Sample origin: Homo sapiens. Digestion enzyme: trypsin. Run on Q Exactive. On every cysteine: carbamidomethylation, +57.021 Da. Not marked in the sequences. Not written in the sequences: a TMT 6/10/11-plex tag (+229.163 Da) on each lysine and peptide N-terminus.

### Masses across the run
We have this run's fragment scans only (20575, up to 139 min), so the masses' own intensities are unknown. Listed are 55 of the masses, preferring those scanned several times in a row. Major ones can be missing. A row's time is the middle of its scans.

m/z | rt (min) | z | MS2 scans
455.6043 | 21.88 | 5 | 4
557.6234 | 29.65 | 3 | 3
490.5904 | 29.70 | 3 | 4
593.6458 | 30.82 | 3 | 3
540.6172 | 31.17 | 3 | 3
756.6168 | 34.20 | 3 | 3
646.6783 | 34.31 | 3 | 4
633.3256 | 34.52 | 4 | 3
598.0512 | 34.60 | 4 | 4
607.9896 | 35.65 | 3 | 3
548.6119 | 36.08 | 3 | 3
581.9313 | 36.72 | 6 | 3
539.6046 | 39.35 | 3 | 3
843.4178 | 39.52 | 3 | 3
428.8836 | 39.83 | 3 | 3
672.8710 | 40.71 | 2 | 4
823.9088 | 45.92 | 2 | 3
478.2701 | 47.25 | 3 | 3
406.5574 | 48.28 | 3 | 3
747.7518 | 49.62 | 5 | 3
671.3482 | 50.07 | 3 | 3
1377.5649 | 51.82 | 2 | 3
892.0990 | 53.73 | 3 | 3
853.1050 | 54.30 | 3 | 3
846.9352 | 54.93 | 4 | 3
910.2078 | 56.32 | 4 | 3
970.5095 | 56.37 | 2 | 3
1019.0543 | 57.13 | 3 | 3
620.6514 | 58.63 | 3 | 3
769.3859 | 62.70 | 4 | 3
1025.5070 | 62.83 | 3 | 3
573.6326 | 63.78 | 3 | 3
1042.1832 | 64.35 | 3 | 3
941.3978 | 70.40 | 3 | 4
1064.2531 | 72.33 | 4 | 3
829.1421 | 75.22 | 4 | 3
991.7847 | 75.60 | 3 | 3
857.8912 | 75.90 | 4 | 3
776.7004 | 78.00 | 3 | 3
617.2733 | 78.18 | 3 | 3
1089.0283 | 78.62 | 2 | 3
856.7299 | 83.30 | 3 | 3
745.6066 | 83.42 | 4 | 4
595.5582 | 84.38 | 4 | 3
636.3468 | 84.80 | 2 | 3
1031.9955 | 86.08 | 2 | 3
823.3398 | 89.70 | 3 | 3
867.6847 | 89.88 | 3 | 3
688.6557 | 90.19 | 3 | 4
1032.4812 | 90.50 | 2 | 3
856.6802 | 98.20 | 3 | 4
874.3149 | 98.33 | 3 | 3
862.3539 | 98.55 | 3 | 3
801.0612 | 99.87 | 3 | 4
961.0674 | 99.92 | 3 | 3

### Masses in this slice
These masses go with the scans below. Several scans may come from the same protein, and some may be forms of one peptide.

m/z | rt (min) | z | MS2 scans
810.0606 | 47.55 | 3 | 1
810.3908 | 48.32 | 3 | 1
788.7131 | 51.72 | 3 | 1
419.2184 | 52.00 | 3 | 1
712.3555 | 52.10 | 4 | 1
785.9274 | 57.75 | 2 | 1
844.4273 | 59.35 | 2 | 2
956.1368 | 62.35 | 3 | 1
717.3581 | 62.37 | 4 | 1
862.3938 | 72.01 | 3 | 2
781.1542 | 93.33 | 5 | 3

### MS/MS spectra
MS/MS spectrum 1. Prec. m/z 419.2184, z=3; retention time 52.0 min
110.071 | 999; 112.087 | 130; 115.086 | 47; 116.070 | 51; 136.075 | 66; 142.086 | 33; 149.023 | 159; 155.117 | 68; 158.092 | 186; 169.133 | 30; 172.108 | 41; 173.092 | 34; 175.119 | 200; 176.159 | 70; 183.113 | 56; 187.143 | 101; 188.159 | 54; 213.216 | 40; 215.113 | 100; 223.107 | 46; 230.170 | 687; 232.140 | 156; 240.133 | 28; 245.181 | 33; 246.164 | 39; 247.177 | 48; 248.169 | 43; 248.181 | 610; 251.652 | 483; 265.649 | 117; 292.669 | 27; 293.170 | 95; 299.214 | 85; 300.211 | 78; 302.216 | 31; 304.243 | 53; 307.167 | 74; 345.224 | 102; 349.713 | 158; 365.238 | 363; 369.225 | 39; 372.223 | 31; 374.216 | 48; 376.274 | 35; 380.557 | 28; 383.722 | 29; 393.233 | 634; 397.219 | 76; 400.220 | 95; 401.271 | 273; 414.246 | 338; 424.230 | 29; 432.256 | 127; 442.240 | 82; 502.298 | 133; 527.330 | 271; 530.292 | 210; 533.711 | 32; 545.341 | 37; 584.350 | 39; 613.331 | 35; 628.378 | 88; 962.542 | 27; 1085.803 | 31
Fragment ions:
* 110.071 = Imm-H
* 112.087 = Imm-R-NH3
* 136.075 = Imm-Y
* 158.092 = y1-NH3+
* 175.119 = y1+
* 215.113 = y2-NH3+
* 230.170 = whole tag
* 232.140 = y2+
* 265.649 = b2++
* 307.167 = b3-H3PO4++
* 345.224 = y3+
* 365.238 = a1+
* 393.233 = b1+
* 414.246 = y4-H2O+
* 432.256 = y4+
* 502.298 = a2+
* 527.330 = y5-H2O+
* 530.292 = b2+
* 545.341 = y5+
* 613.331 = b3-H3PO4+
* 628.378 = y6-H3PO4+
Best match: YHT[Phospho]LSLGR
Posterior probability: 95%
Protein: Ubiquitin carboxyl-terminal hydrolase 43 (USP43, Q70EL4)

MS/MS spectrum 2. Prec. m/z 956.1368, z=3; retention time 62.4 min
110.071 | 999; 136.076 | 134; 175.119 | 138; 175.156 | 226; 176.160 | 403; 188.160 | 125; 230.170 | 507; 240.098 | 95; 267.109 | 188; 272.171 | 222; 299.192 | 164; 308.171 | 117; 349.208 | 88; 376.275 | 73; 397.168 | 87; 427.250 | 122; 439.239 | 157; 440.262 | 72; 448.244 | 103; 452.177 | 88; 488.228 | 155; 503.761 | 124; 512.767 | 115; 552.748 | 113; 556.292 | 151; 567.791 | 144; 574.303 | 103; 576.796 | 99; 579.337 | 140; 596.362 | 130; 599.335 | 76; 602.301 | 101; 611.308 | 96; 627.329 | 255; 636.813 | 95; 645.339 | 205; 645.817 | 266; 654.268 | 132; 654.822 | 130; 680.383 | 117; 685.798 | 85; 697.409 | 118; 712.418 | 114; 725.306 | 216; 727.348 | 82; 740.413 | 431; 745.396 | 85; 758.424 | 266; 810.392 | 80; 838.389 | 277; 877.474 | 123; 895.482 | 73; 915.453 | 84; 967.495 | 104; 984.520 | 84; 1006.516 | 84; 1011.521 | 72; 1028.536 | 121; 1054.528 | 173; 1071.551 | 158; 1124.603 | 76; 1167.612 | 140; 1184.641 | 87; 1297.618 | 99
Fragment ions:
* 110.071 = Imm-H
* 136.076 = Imm-Y
* 175.119 = y1+
* 230.170 = whole tag
* 267.109 = int. HE
* 272.171 = y2+
* 349.208 = y6++
* 397.168 = b1+
* 427.250 = b2-H3PO4+
* 439.239 = b6-H3PO4++
* 488.228 = b6++
* 503.761 = b7-H3PO4++
* 552.748 = b7++
* 556.292 = b3-H3PO4+
* 567.791 = b8-H3PO4++
* 579.337 = y5-NH3+
* 596.362 = y5+
* 611.308 = b9-H3PO4++
* 627.329 = b4-H3PO4+
* 654.268 = b3+
* 654.822 = b10-H3PO4++
* 680.383 = y6-NH3+
* 697.409 = y6+
* 725.306 = b4+
* 740.413 = b5-H3PO4+
* 810.392 = a5+
* 838.389 = b5+
* 877.474 = b6-H3PO4+
* 967.495 = y9-NH3+
* 984.520 = y9+
* 1006.516 = b7-H3PO4+
* 1054.528 = y10-NH3+
* 1071.551 = y10+
* 1167.612 = y11-NH3+
* 1184.641 = y11+
Best match: S[Phospho]QEALHEQSSYILSSAETPARPR
Posterior probability: 99%
Protein: Ubiquitin carboxyl-terminal hydrolase 40 (USP40, Q9NVE5)

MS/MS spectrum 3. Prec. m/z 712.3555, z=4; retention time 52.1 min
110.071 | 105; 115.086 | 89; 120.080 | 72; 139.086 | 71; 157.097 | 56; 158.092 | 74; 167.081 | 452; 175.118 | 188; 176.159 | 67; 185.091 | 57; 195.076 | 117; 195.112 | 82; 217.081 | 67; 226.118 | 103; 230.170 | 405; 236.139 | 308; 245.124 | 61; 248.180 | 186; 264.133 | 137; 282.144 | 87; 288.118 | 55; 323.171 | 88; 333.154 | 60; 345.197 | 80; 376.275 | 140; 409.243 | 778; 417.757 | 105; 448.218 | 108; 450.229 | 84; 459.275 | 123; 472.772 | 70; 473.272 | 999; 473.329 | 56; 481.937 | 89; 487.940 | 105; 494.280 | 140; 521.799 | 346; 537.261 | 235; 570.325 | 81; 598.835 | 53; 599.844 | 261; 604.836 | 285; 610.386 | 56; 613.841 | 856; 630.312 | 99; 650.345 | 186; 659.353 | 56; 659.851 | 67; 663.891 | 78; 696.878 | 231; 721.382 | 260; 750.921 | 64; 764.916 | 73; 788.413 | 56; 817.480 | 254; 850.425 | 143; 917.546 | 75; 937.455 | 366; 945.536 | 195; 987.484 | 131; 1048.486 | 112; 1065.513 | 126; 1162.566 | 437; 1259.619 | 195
Fragment ions:
* 157.097 = int. PS-CO
* 158.092 = y1-NH3+
* 167.081 = int. PS-H2O
* 175.118 = y1+
* 185.091 = int. PS
* 195.112 = int. PP
* 217.081 = int. SE
* 226.118 = int. QP
* 230.170 = whole tag
* 245.124 = y2-NH3+
* 264.133 = int. PPS-H2O
* 282.144 = int. PPS
* 288.118 = int. SEA
* 323.171 = int. QPP
* 345.197 = b1+
* 409.243 = b3++
* 450.229 = y4+
* 473.272 = b4++
* 521.799 = b5++
* 537.261 = y5+
* 570.325 = b6++
* 604.836 = b7-H2O++
* 613.841 = b7++
* 630.312 = y12++
* 650.345 = y6+
* 696.878 = b9-H3PO4++
* 721.382 = y7+
* 817.480 = b3+
* 850.425 = y8+
* 917.546 = a4+
* 937.455 = y9+
* 945.536 = b4+
* 1048.486 = y10-NH3+
* 1065.513 = y10+
* 1162.566 = y11+
* 1259.619 = y12+
Best match: DKDQPPSPS[Phospho]PPPQSEALSSTSR
Posterior probability: 50%
Close rivals: DKDQPPS[Phospho]PSPPPQSEALSSTSR [50%]
Protein: Vacuolar fusion protein MON1 homolog B (MON1B, Q7L1V2)

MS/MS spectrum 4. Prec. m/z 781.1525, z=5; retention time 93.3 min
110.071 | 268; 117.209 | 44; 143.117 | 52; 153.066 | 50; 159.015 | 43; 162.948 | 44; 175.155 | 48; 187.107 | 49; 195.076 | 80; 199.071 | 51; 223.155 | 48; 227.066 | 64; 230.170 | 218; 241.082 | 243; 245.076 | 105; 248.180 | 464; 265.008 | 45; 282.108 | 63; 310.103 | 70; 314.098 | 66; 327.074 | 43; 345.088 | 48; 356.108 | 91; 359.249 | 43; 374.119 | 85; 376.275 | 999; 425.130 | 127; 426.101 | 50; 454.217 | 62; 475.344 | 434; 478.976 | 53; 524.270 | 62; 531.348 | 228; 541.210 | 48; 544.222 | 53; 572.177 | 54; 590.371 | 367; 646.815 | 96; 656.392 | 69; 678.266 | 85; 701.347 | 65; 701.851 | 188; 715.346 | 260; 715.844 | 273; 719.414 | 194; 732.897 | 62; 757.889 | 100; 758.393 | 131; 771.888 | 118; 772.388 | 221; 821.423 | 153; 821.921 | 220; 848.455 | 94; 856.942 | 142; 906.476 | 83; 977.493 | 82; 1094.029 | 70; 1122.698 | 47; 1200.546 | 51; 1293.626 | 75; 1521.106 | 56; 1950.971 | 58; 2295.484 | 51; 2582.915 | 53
Fragment ions: nothing assigned
Best match: unidentified

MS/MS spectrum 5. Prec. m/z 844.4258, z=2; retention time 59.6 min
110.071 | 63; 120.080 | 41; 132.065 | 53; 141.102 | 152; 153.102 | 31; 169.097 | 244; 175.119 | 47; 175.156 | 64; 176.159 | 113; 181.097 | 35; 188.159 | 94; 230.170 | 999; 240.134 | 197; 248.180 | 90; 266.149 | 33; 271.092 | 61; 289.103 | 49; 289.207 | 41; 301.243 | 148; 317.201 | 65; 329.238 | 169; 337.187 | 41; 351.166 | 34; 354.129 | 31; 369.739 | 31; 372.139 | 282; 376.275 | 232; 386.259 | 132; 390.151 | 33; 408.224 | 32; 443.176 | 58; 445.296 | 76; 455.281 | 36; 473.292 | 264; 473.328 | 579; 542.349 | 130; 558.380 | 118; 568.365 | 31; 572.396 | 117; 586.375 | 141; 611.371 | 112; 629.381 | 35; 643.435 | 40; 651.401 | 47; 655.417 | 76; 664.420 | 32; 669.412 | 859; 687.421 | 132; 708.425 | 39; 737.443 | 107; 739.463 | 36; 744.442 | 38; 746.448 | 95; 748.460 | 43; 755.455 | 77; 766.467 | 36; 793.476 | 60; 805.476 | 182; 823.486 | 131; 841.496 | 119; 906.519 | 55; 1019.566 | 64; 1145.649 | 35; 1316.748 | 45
Fragment ions:
* 230.170 = whole tag
* 301.243 = a1+
* 329.238 = b1+
* 376.275 = y1+
* 386.259 = b2+
* 445.296 = a3+
* 455.281 = b3-H2O+
* 473.292 = b3+
* 473.328 = y2+
* 542.349 = y3-H3PO4+
* 558.380 = a4+
* 568.365 = b4-H2O+
* 586.375 = b4+
* 629.381 = y4-H3PO4+
* 669.412 = b5-H3PO4+
* 766.467 = b6-H3PO4+
* 823.486 = y6-H3PO4+
Best match: VGSLT[Phospho]PPSS[Phospho]PK
Posterior probability: 95%
Protein: AP2-associated protein kinase 1 (AAK1, Q2M2I8)

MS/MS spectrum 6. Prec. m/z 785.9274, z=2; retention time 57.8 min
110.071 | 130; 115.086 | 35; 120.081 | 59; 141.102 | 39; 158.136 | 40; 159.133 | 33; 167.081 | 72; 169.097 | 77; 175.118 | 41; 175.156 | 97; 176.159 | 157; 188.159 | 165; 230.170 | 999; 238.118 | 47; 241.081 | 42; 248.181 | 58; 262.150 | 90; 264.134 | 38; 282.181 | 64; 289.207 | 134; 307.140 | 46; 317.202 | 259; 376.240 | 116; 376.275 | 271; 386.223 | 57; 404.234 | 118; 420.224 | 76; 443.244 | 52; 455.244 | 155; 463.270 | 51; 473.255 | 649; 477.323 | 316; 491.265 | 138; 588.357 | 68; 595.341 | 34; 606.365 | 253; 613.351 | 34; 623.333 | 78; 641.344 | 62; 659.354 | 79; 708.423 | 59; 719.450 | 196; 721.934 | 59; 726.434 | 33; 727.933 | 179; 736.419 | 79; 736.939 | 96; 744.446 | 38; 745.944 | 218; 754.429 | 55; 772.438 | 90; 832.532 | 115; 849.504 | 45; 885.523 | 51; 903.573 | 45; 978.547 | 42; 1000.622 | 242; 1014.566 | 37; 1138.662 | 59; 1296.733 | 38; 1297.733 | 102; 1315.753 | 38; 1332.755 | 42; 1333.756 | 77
Fragment ions:
* 141.102 = int. PA-CO
* 169.097 = int. PA
* 230.170 = whole tag
* 282.181 = int. PAL
* 289.207 = a1+
* 317.202 = b1+
* 376.240 = a2+
* 376.275 = y1+
* 386.223 = b2-H2O+
* 404.234 = b2+
* 473.255 = b3-H3PO4+
* 477.323 = y2+
* 588.357 = y3-H2O+
* 606.365 = y3+
* 641.344 = b5-H3PO4+
* 719.450 = y4+
* 736.939 = prec-H3PO4++
* 754.429 = b6-H3PO4+
* 832.532 = y5+
* 903.573 = y6+
* 1000.622 = y7+
Best match: SSS[Phospho]PALIETK
Posterior probability: 98%
Protein: Adenylate cyclase type 3 (ADCY3, O60266)

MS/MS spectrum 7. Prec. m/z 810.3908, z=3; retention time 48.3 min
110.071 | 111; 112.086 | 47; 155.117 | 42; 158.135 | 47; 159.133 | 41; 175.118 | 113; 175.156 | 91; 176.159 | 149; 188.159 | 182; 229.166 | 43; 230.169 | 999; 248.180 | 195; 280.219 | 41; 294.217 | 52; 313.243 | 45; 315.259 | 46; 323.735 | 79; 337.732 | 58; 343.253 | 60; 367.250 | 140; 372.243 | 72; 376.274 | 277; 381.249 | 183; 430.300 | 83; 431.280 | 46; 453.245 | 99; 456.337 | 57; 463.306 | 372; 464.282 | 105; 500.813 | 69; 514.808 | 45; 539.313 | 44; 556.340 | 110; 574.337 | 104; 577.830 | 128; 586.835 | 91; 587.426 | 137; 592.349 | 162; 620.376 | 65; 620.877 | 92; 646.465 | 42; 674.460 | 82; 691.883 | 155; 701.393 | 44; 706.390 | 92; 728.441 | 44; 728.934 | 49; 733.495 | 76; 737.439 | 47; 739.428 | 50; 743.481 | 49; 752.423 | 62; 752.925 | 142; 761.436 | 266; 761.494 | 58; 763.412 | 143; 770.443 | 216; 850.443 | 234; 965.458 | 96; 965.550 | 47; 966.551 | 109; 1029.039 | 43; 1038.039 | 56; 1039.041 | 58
Fragment ions:
* 230.169 = whole tag
* 294.217 = b1++
* 337.732 = b2++
* 372.243 = b3-H2O++
* 376.274 = y1+
* 381.249 = b3++
* 463.306 = y2+
* 464.282 = b5-H3PO4++
* 514.808 = b6-H3PO4++
* 574.337 = y3-H2O+
* 587.426 = b1+
* 592.349 = y3+
* 646.465 = a2+
* 674.460 = b2+
* 706.390 = y4+
* 733.495 = a3+
* 743.481 = b3-H2O+
* 761.494 = b3+
* 763.412 = y5+
* 850.443 = y6+
Best match: KSSPS[Phospho]TGS[Phospho]LDSGNESK selected as M+1
Posterior probability: 50%
Close rivals: KSS[Phospho]PSTGS[Phospho]LDSGNESK selected as M+1 [25%]; KSSPST[Phospho]GS[Phospho]LDSGNESK selected as M+1 [10%]; KSSPS[Phospho]T[Phospho]GSLDSGNESK selected as M+1 [5%]
Protein: Arf-GAP with coiled-coil, ANK repeat and PH domain-containing protein 2 (ACAP2, Q15057)

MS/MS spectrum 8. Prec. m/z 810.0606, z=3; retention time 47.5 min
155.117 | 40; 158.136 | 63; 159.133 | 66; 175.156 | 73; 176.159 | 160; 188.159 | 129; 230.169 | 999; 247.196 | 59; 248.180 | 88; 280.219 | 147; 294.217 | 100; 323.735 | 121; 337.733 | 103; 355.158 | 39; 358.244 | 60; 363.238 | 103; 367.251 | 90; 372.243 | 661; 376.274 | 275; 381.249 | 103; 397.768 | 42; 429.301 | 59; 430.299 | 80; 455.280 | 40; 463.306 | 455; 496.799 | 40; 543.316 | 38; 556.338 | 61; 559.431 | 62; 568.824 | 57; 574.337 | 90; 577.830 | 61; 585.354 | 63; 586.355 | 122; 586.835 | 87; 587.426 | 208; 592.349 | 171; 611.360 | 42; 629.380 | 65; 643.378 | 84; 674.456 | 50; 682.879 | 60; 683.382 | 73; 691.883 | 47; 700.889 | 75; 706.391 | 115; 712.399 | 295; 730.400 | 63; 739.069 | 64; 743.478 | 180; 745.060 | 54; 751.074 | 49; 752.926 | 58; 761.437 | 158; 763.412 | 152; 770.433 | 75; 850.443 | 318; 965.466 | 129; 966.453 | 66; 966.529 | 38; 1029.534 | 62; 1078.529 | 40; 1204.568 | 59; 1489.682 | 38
Fragment ions:
* 230.169 = whole tag
* 294.217 = b1++
* 337.733 = b2++
* 372.243 = b3-H3PO4++
* 376.274 = y1+
* 463.306 = y2+
* 543.316 = b7-H3PO4++
* 559.431 = a1+
* 574.337 = y3-H2O+
* 587.426 = b1+
* 592.349 = y3+
* 674.456 = b2+
* 706.391 = y4+
* 743.478 = b3-H3PO4+
* 763.412 = y5+
* 850.443 = y6+
* 965.466 = y7+
Best match: KSS[Phospho]PSTGS[Phospho]LDSGNESK
Posterior probability: 50%
Close rivals: KSS[Phospho]PSTGSLDS[Phospho]GNESK [25%]; KSS[Phospho]PST[Phospho]GSLDSGNESK [10%]; KSS[Phospho]PS[Phospho]TGSLDSGNESK [10%]
Protein: Arf-GAP with coiled-coil, ANK repeat and PH domain-containing protein 2 (ACAP2, Q15057)

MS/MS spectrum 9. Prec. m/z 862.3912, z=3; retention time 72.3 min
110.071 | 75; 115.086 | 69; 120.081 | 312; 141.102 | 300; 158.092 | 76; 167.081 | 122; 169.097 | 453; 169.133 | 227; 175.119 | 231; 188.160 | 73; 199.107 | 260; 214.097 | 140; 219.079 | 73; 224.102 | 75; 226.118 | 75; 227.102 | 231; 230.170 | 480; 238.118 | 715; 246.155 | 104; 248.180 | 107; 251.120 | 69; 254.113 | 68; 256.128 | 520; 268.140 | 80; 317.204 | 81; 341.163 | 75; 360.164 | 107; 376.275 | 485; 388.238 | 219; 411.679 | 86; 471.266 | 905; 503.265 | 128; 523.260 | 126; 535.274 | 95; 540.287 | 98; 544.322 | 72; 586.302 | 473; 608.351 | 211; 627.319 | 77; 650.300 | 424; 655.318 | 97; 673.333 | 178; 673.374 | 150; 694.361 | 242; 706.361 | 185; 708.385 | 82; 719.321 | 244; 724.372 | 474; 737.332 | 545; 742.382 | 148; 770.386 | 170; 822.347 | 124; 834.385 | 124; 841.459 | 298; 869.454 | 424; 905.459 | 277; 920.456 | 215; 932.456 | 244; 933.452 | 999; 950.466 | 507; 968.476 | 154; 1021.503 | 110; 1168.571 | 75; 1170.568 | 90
Fragment ions:
* 120.081 = Imm-F
* 141.102 = int. PA-CO
* 158.092 = y1-NH3+
* 169.097 = int. PA
* 175.119 = y1+
* 199.107 = int. PE-CO
* 219.079 = int. AM[Oxidation]
* 226.118 = int. PGA
* 227.102 = int. PE
* 230.170 = whole tag
* 238.118 = int. PAS-H2O
* 246.155 = y2+
* 256.128 = int. PAS
* 317.204 = b1+
* 388.238 = b2+
* 411.679 = y8++
* 471.266 = y5+
* 535.274 = b3+
* 540.287 = y6-H3PO4+
* 586.302 = b4-CH4SO+
* 627.319 = y7-H3PO4+
* 650.300 = b4+
* 673.333 = b5-CH4SO+
* 719.321 = b5-H2O+
* 724.372 = y8-H3PO4+
* 737.332 = b5+
* 770.386 = b6-CH4SO+
* 822.347 = y8+
* 834.385 = b6+
* 869.454 = b7-CH4SO+
* 905.459 = a7+
* 933.452 = b7+
* 950.466 = y10-H3PO4+
* 1021.503 = y11-H3PO4+
* 1168.571 = y12-H3PO4+
* 1170.568 = b10-H2O+
Best match: SAM[Oxidation]DSPVPASMFAPEPSS[Phospho]PGAAR
Posterior probability: 95%
Protein: GTP-binding protein 1 (GTPBP1, O00178)

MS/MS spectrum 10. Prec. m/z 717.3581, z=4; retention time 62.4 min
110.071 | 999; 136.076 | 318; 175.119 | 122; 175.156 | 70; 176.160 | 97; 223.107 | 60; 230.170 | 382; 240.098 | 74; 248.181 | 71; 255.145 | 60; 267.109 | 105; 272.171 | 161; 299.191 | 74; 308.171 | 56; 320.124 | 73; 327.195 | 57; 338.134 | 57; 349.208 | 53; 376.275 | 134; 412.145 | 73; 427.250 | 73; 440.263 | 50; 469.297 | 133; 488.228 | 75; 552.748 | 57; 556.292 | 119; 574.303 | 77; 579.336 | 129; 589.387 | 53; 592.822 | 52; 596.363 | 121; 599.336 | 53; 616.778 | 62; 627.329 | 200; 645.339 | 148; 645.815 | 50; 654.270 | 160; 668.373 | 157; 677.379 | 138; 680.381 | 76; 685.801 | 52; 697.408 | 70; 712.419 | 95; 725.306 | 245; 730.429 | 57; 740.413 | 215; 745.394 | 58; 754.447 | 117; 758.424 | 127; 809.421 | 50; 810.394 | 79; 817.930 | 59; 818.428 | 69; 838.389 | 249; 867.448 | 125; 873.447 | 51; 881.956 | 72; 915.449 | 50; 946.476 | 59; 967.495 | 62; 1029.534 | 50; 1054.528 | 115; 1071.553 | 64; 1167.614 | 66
The same neutral mass as scan 2, in a different charge state and at about the same time. The peaks in common include scan 2's b6++, b7++, y1+, y2+, y5+, y6+, y6++ and y10+.
Fragment ions:
* 110.071 = Imm-H
* 136.076 = Imm-Y
* 175.119 = y1+
* 230.170 = whole tag
* 255.145 = y2-NH3+
* 267.109 = int. HE
* 272.171 = y2+
* 320.124 = int. SSY-H2O
* 338.134 = int. SSY
* 349.208 = y6++
* 427.250 = b2-H3PO4+
* 488.228 = b6++
* 552.748 = b7++
* 556.292 = b3-H3PO4+
* 579.336 = y5-NH3+
* 592.822 = y11++
* 596.363 = y5+
* 616.778 = b8++
* 627.329 = b4-H3PO4+
* 654.270 = b3+
* 680.381 = y6-NH3+
* 697.408 = y6+
* 725.306 = b4+
* 740.413 = b5-H3PO4+
* 809.421 = y7-NH3+
* 810.394 = a5+
* 817.930 = y15++
* 818.428 = y15++ isotope
* 838.389 = b5+
* 873.447 = y16-NH3++
* 881.956 = y16++
* 946.476 = y17++
* 967.495 = y9-NH3+
* 1054.528 = y10-NH3+
* 1071.553 = y10+
* 1167.614 = y11-NH3+
Best match: S[Phospho]QEALHEQSSYILSSAETPARPR
Posterior probability: 90%
Protein: Ubiquitin carboxyl-terminal hydrolase 40 (USP40, Q9NVE5)

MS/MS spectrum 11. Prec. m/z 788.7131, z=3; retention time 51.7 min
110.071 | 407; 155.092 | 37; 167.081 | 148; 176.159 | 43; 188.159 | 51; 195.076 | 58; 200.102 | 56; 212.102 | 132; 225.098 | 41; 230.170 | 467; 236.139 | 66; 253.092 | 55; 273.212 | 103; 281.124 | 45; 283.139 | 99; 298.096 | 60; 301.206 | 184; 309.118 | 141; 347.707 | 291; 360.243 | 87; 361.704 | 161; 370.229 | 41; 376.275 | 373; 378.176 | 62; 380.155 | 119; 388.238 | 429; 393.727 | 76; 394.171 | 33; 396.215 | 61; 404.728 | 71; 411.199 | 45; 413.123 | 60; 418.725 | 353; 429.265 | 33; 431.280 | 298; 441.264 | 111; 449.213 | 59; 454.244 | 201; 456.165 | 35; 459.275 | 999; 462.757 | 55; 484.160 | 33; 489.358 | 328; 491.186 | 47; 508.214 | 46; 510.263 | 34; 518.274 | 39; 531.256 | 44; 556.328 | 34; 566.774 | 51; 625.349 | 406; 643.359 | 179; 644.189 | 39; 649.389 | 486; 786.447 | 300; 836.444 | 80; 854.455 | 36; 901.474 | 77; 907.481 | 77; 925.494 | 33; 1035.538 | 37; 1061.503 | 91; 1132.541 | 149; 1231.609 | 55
Fragment ions:
* 110.071 = Imm-H
* 200.102 = int. AQ
* 212.102 = int. PN
* 225.098 = int. DH-CO
* 230.170 = whole tag
* 253.092 = int. DH
* 273.212 = a1+
* 283.139 = int. PNA
* 298.096 = int. HC
* 301.206 = b1+
* 360.243 = a2+
* 370.229 = b2-H2O+
* 376.275 = y1+
* 388.238 = b2+
* 393.727 = y4++
* 411.199 = int. PNAQ
* 413.123 = int. CDH
* 431.280 = a3+
* 441.264 = b3-H2O+
* 459.275 = b3+
* 484.160 = int. ACDH
* 489.358 = y2+
* 510.263 = int. PNAQV
* 531.256 = y6++
* 556.328 = b4+
* 566.774 = y7++
* 625.349 = b5-H3PO4+
* 649.389 = y3+
* 786.447 = y4+
* 836.444 = b7-H3PO4+
* 901.474 = y5+
* 907.481 = b8-H3PO4+
* 1035.538 = b9-H3PO4+
* 1061.503 = y6+
* 1132.541 = y7+
* 1231.609 = y8+
Best match: ASAPS[Phospho]PNAQVACDHCLK
Posterior probability: 99%
Protein: E3 ubiquitin/ISG15 ligase TRIM25 (TRIM25, Q14258)

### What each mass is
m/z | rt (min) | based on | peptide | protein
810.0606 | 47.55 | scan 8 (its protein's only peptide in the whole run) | KSS[Phospho]PSTGS[Phospho]LDSGNESK (site uncertain) | ACAP2 (rests on one peptide)
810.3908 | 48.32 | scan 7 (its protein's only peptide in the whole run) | KSSPS[Phospho]TGS[Phospho]LDSGNESK selected as M+1 (site uncertain) | ACAP2 (rests on one peptide)
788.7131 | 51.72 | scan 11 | ASAPS[Phospho]PNAQVACDHCLK | TRIM25
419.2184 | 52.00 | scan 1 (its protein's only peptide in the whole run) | YHT[Phospho]LSLGR | USP43 (rests on one peptide)
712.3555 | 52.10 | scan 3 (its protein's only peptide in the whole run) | DKDQPPSPS[Phospho]PPPQSEALSSTSR (site uncertain) | MON1B (rests on one peptide)
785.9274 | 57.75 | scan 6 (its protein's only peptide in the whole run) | SSS[Phospho]PALIETK | ADCY3 (rests on one peptide)
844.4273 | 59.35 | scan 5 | VGSLT[Phospho]PPSS[Phospho]PK | AAK1
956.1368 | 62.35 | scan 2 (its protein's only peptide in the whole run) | S[Phospho]QEALHEQSSYILSSAETPARPR | USP40 (rests on one peptide)
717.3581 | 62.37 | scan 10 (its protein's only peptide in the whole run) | S[Phospho]QEALHEQSSYILSSAETPARPR | USP40 (rests on one peptide)
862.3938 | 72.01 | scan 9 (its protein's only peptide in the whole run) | SAM[Oxidation]DSPVPASMFAPEPSS[Phospho]PGAAR | GTPBP1 (rests on one peptide)
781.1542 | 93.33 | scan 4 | unlabelled | -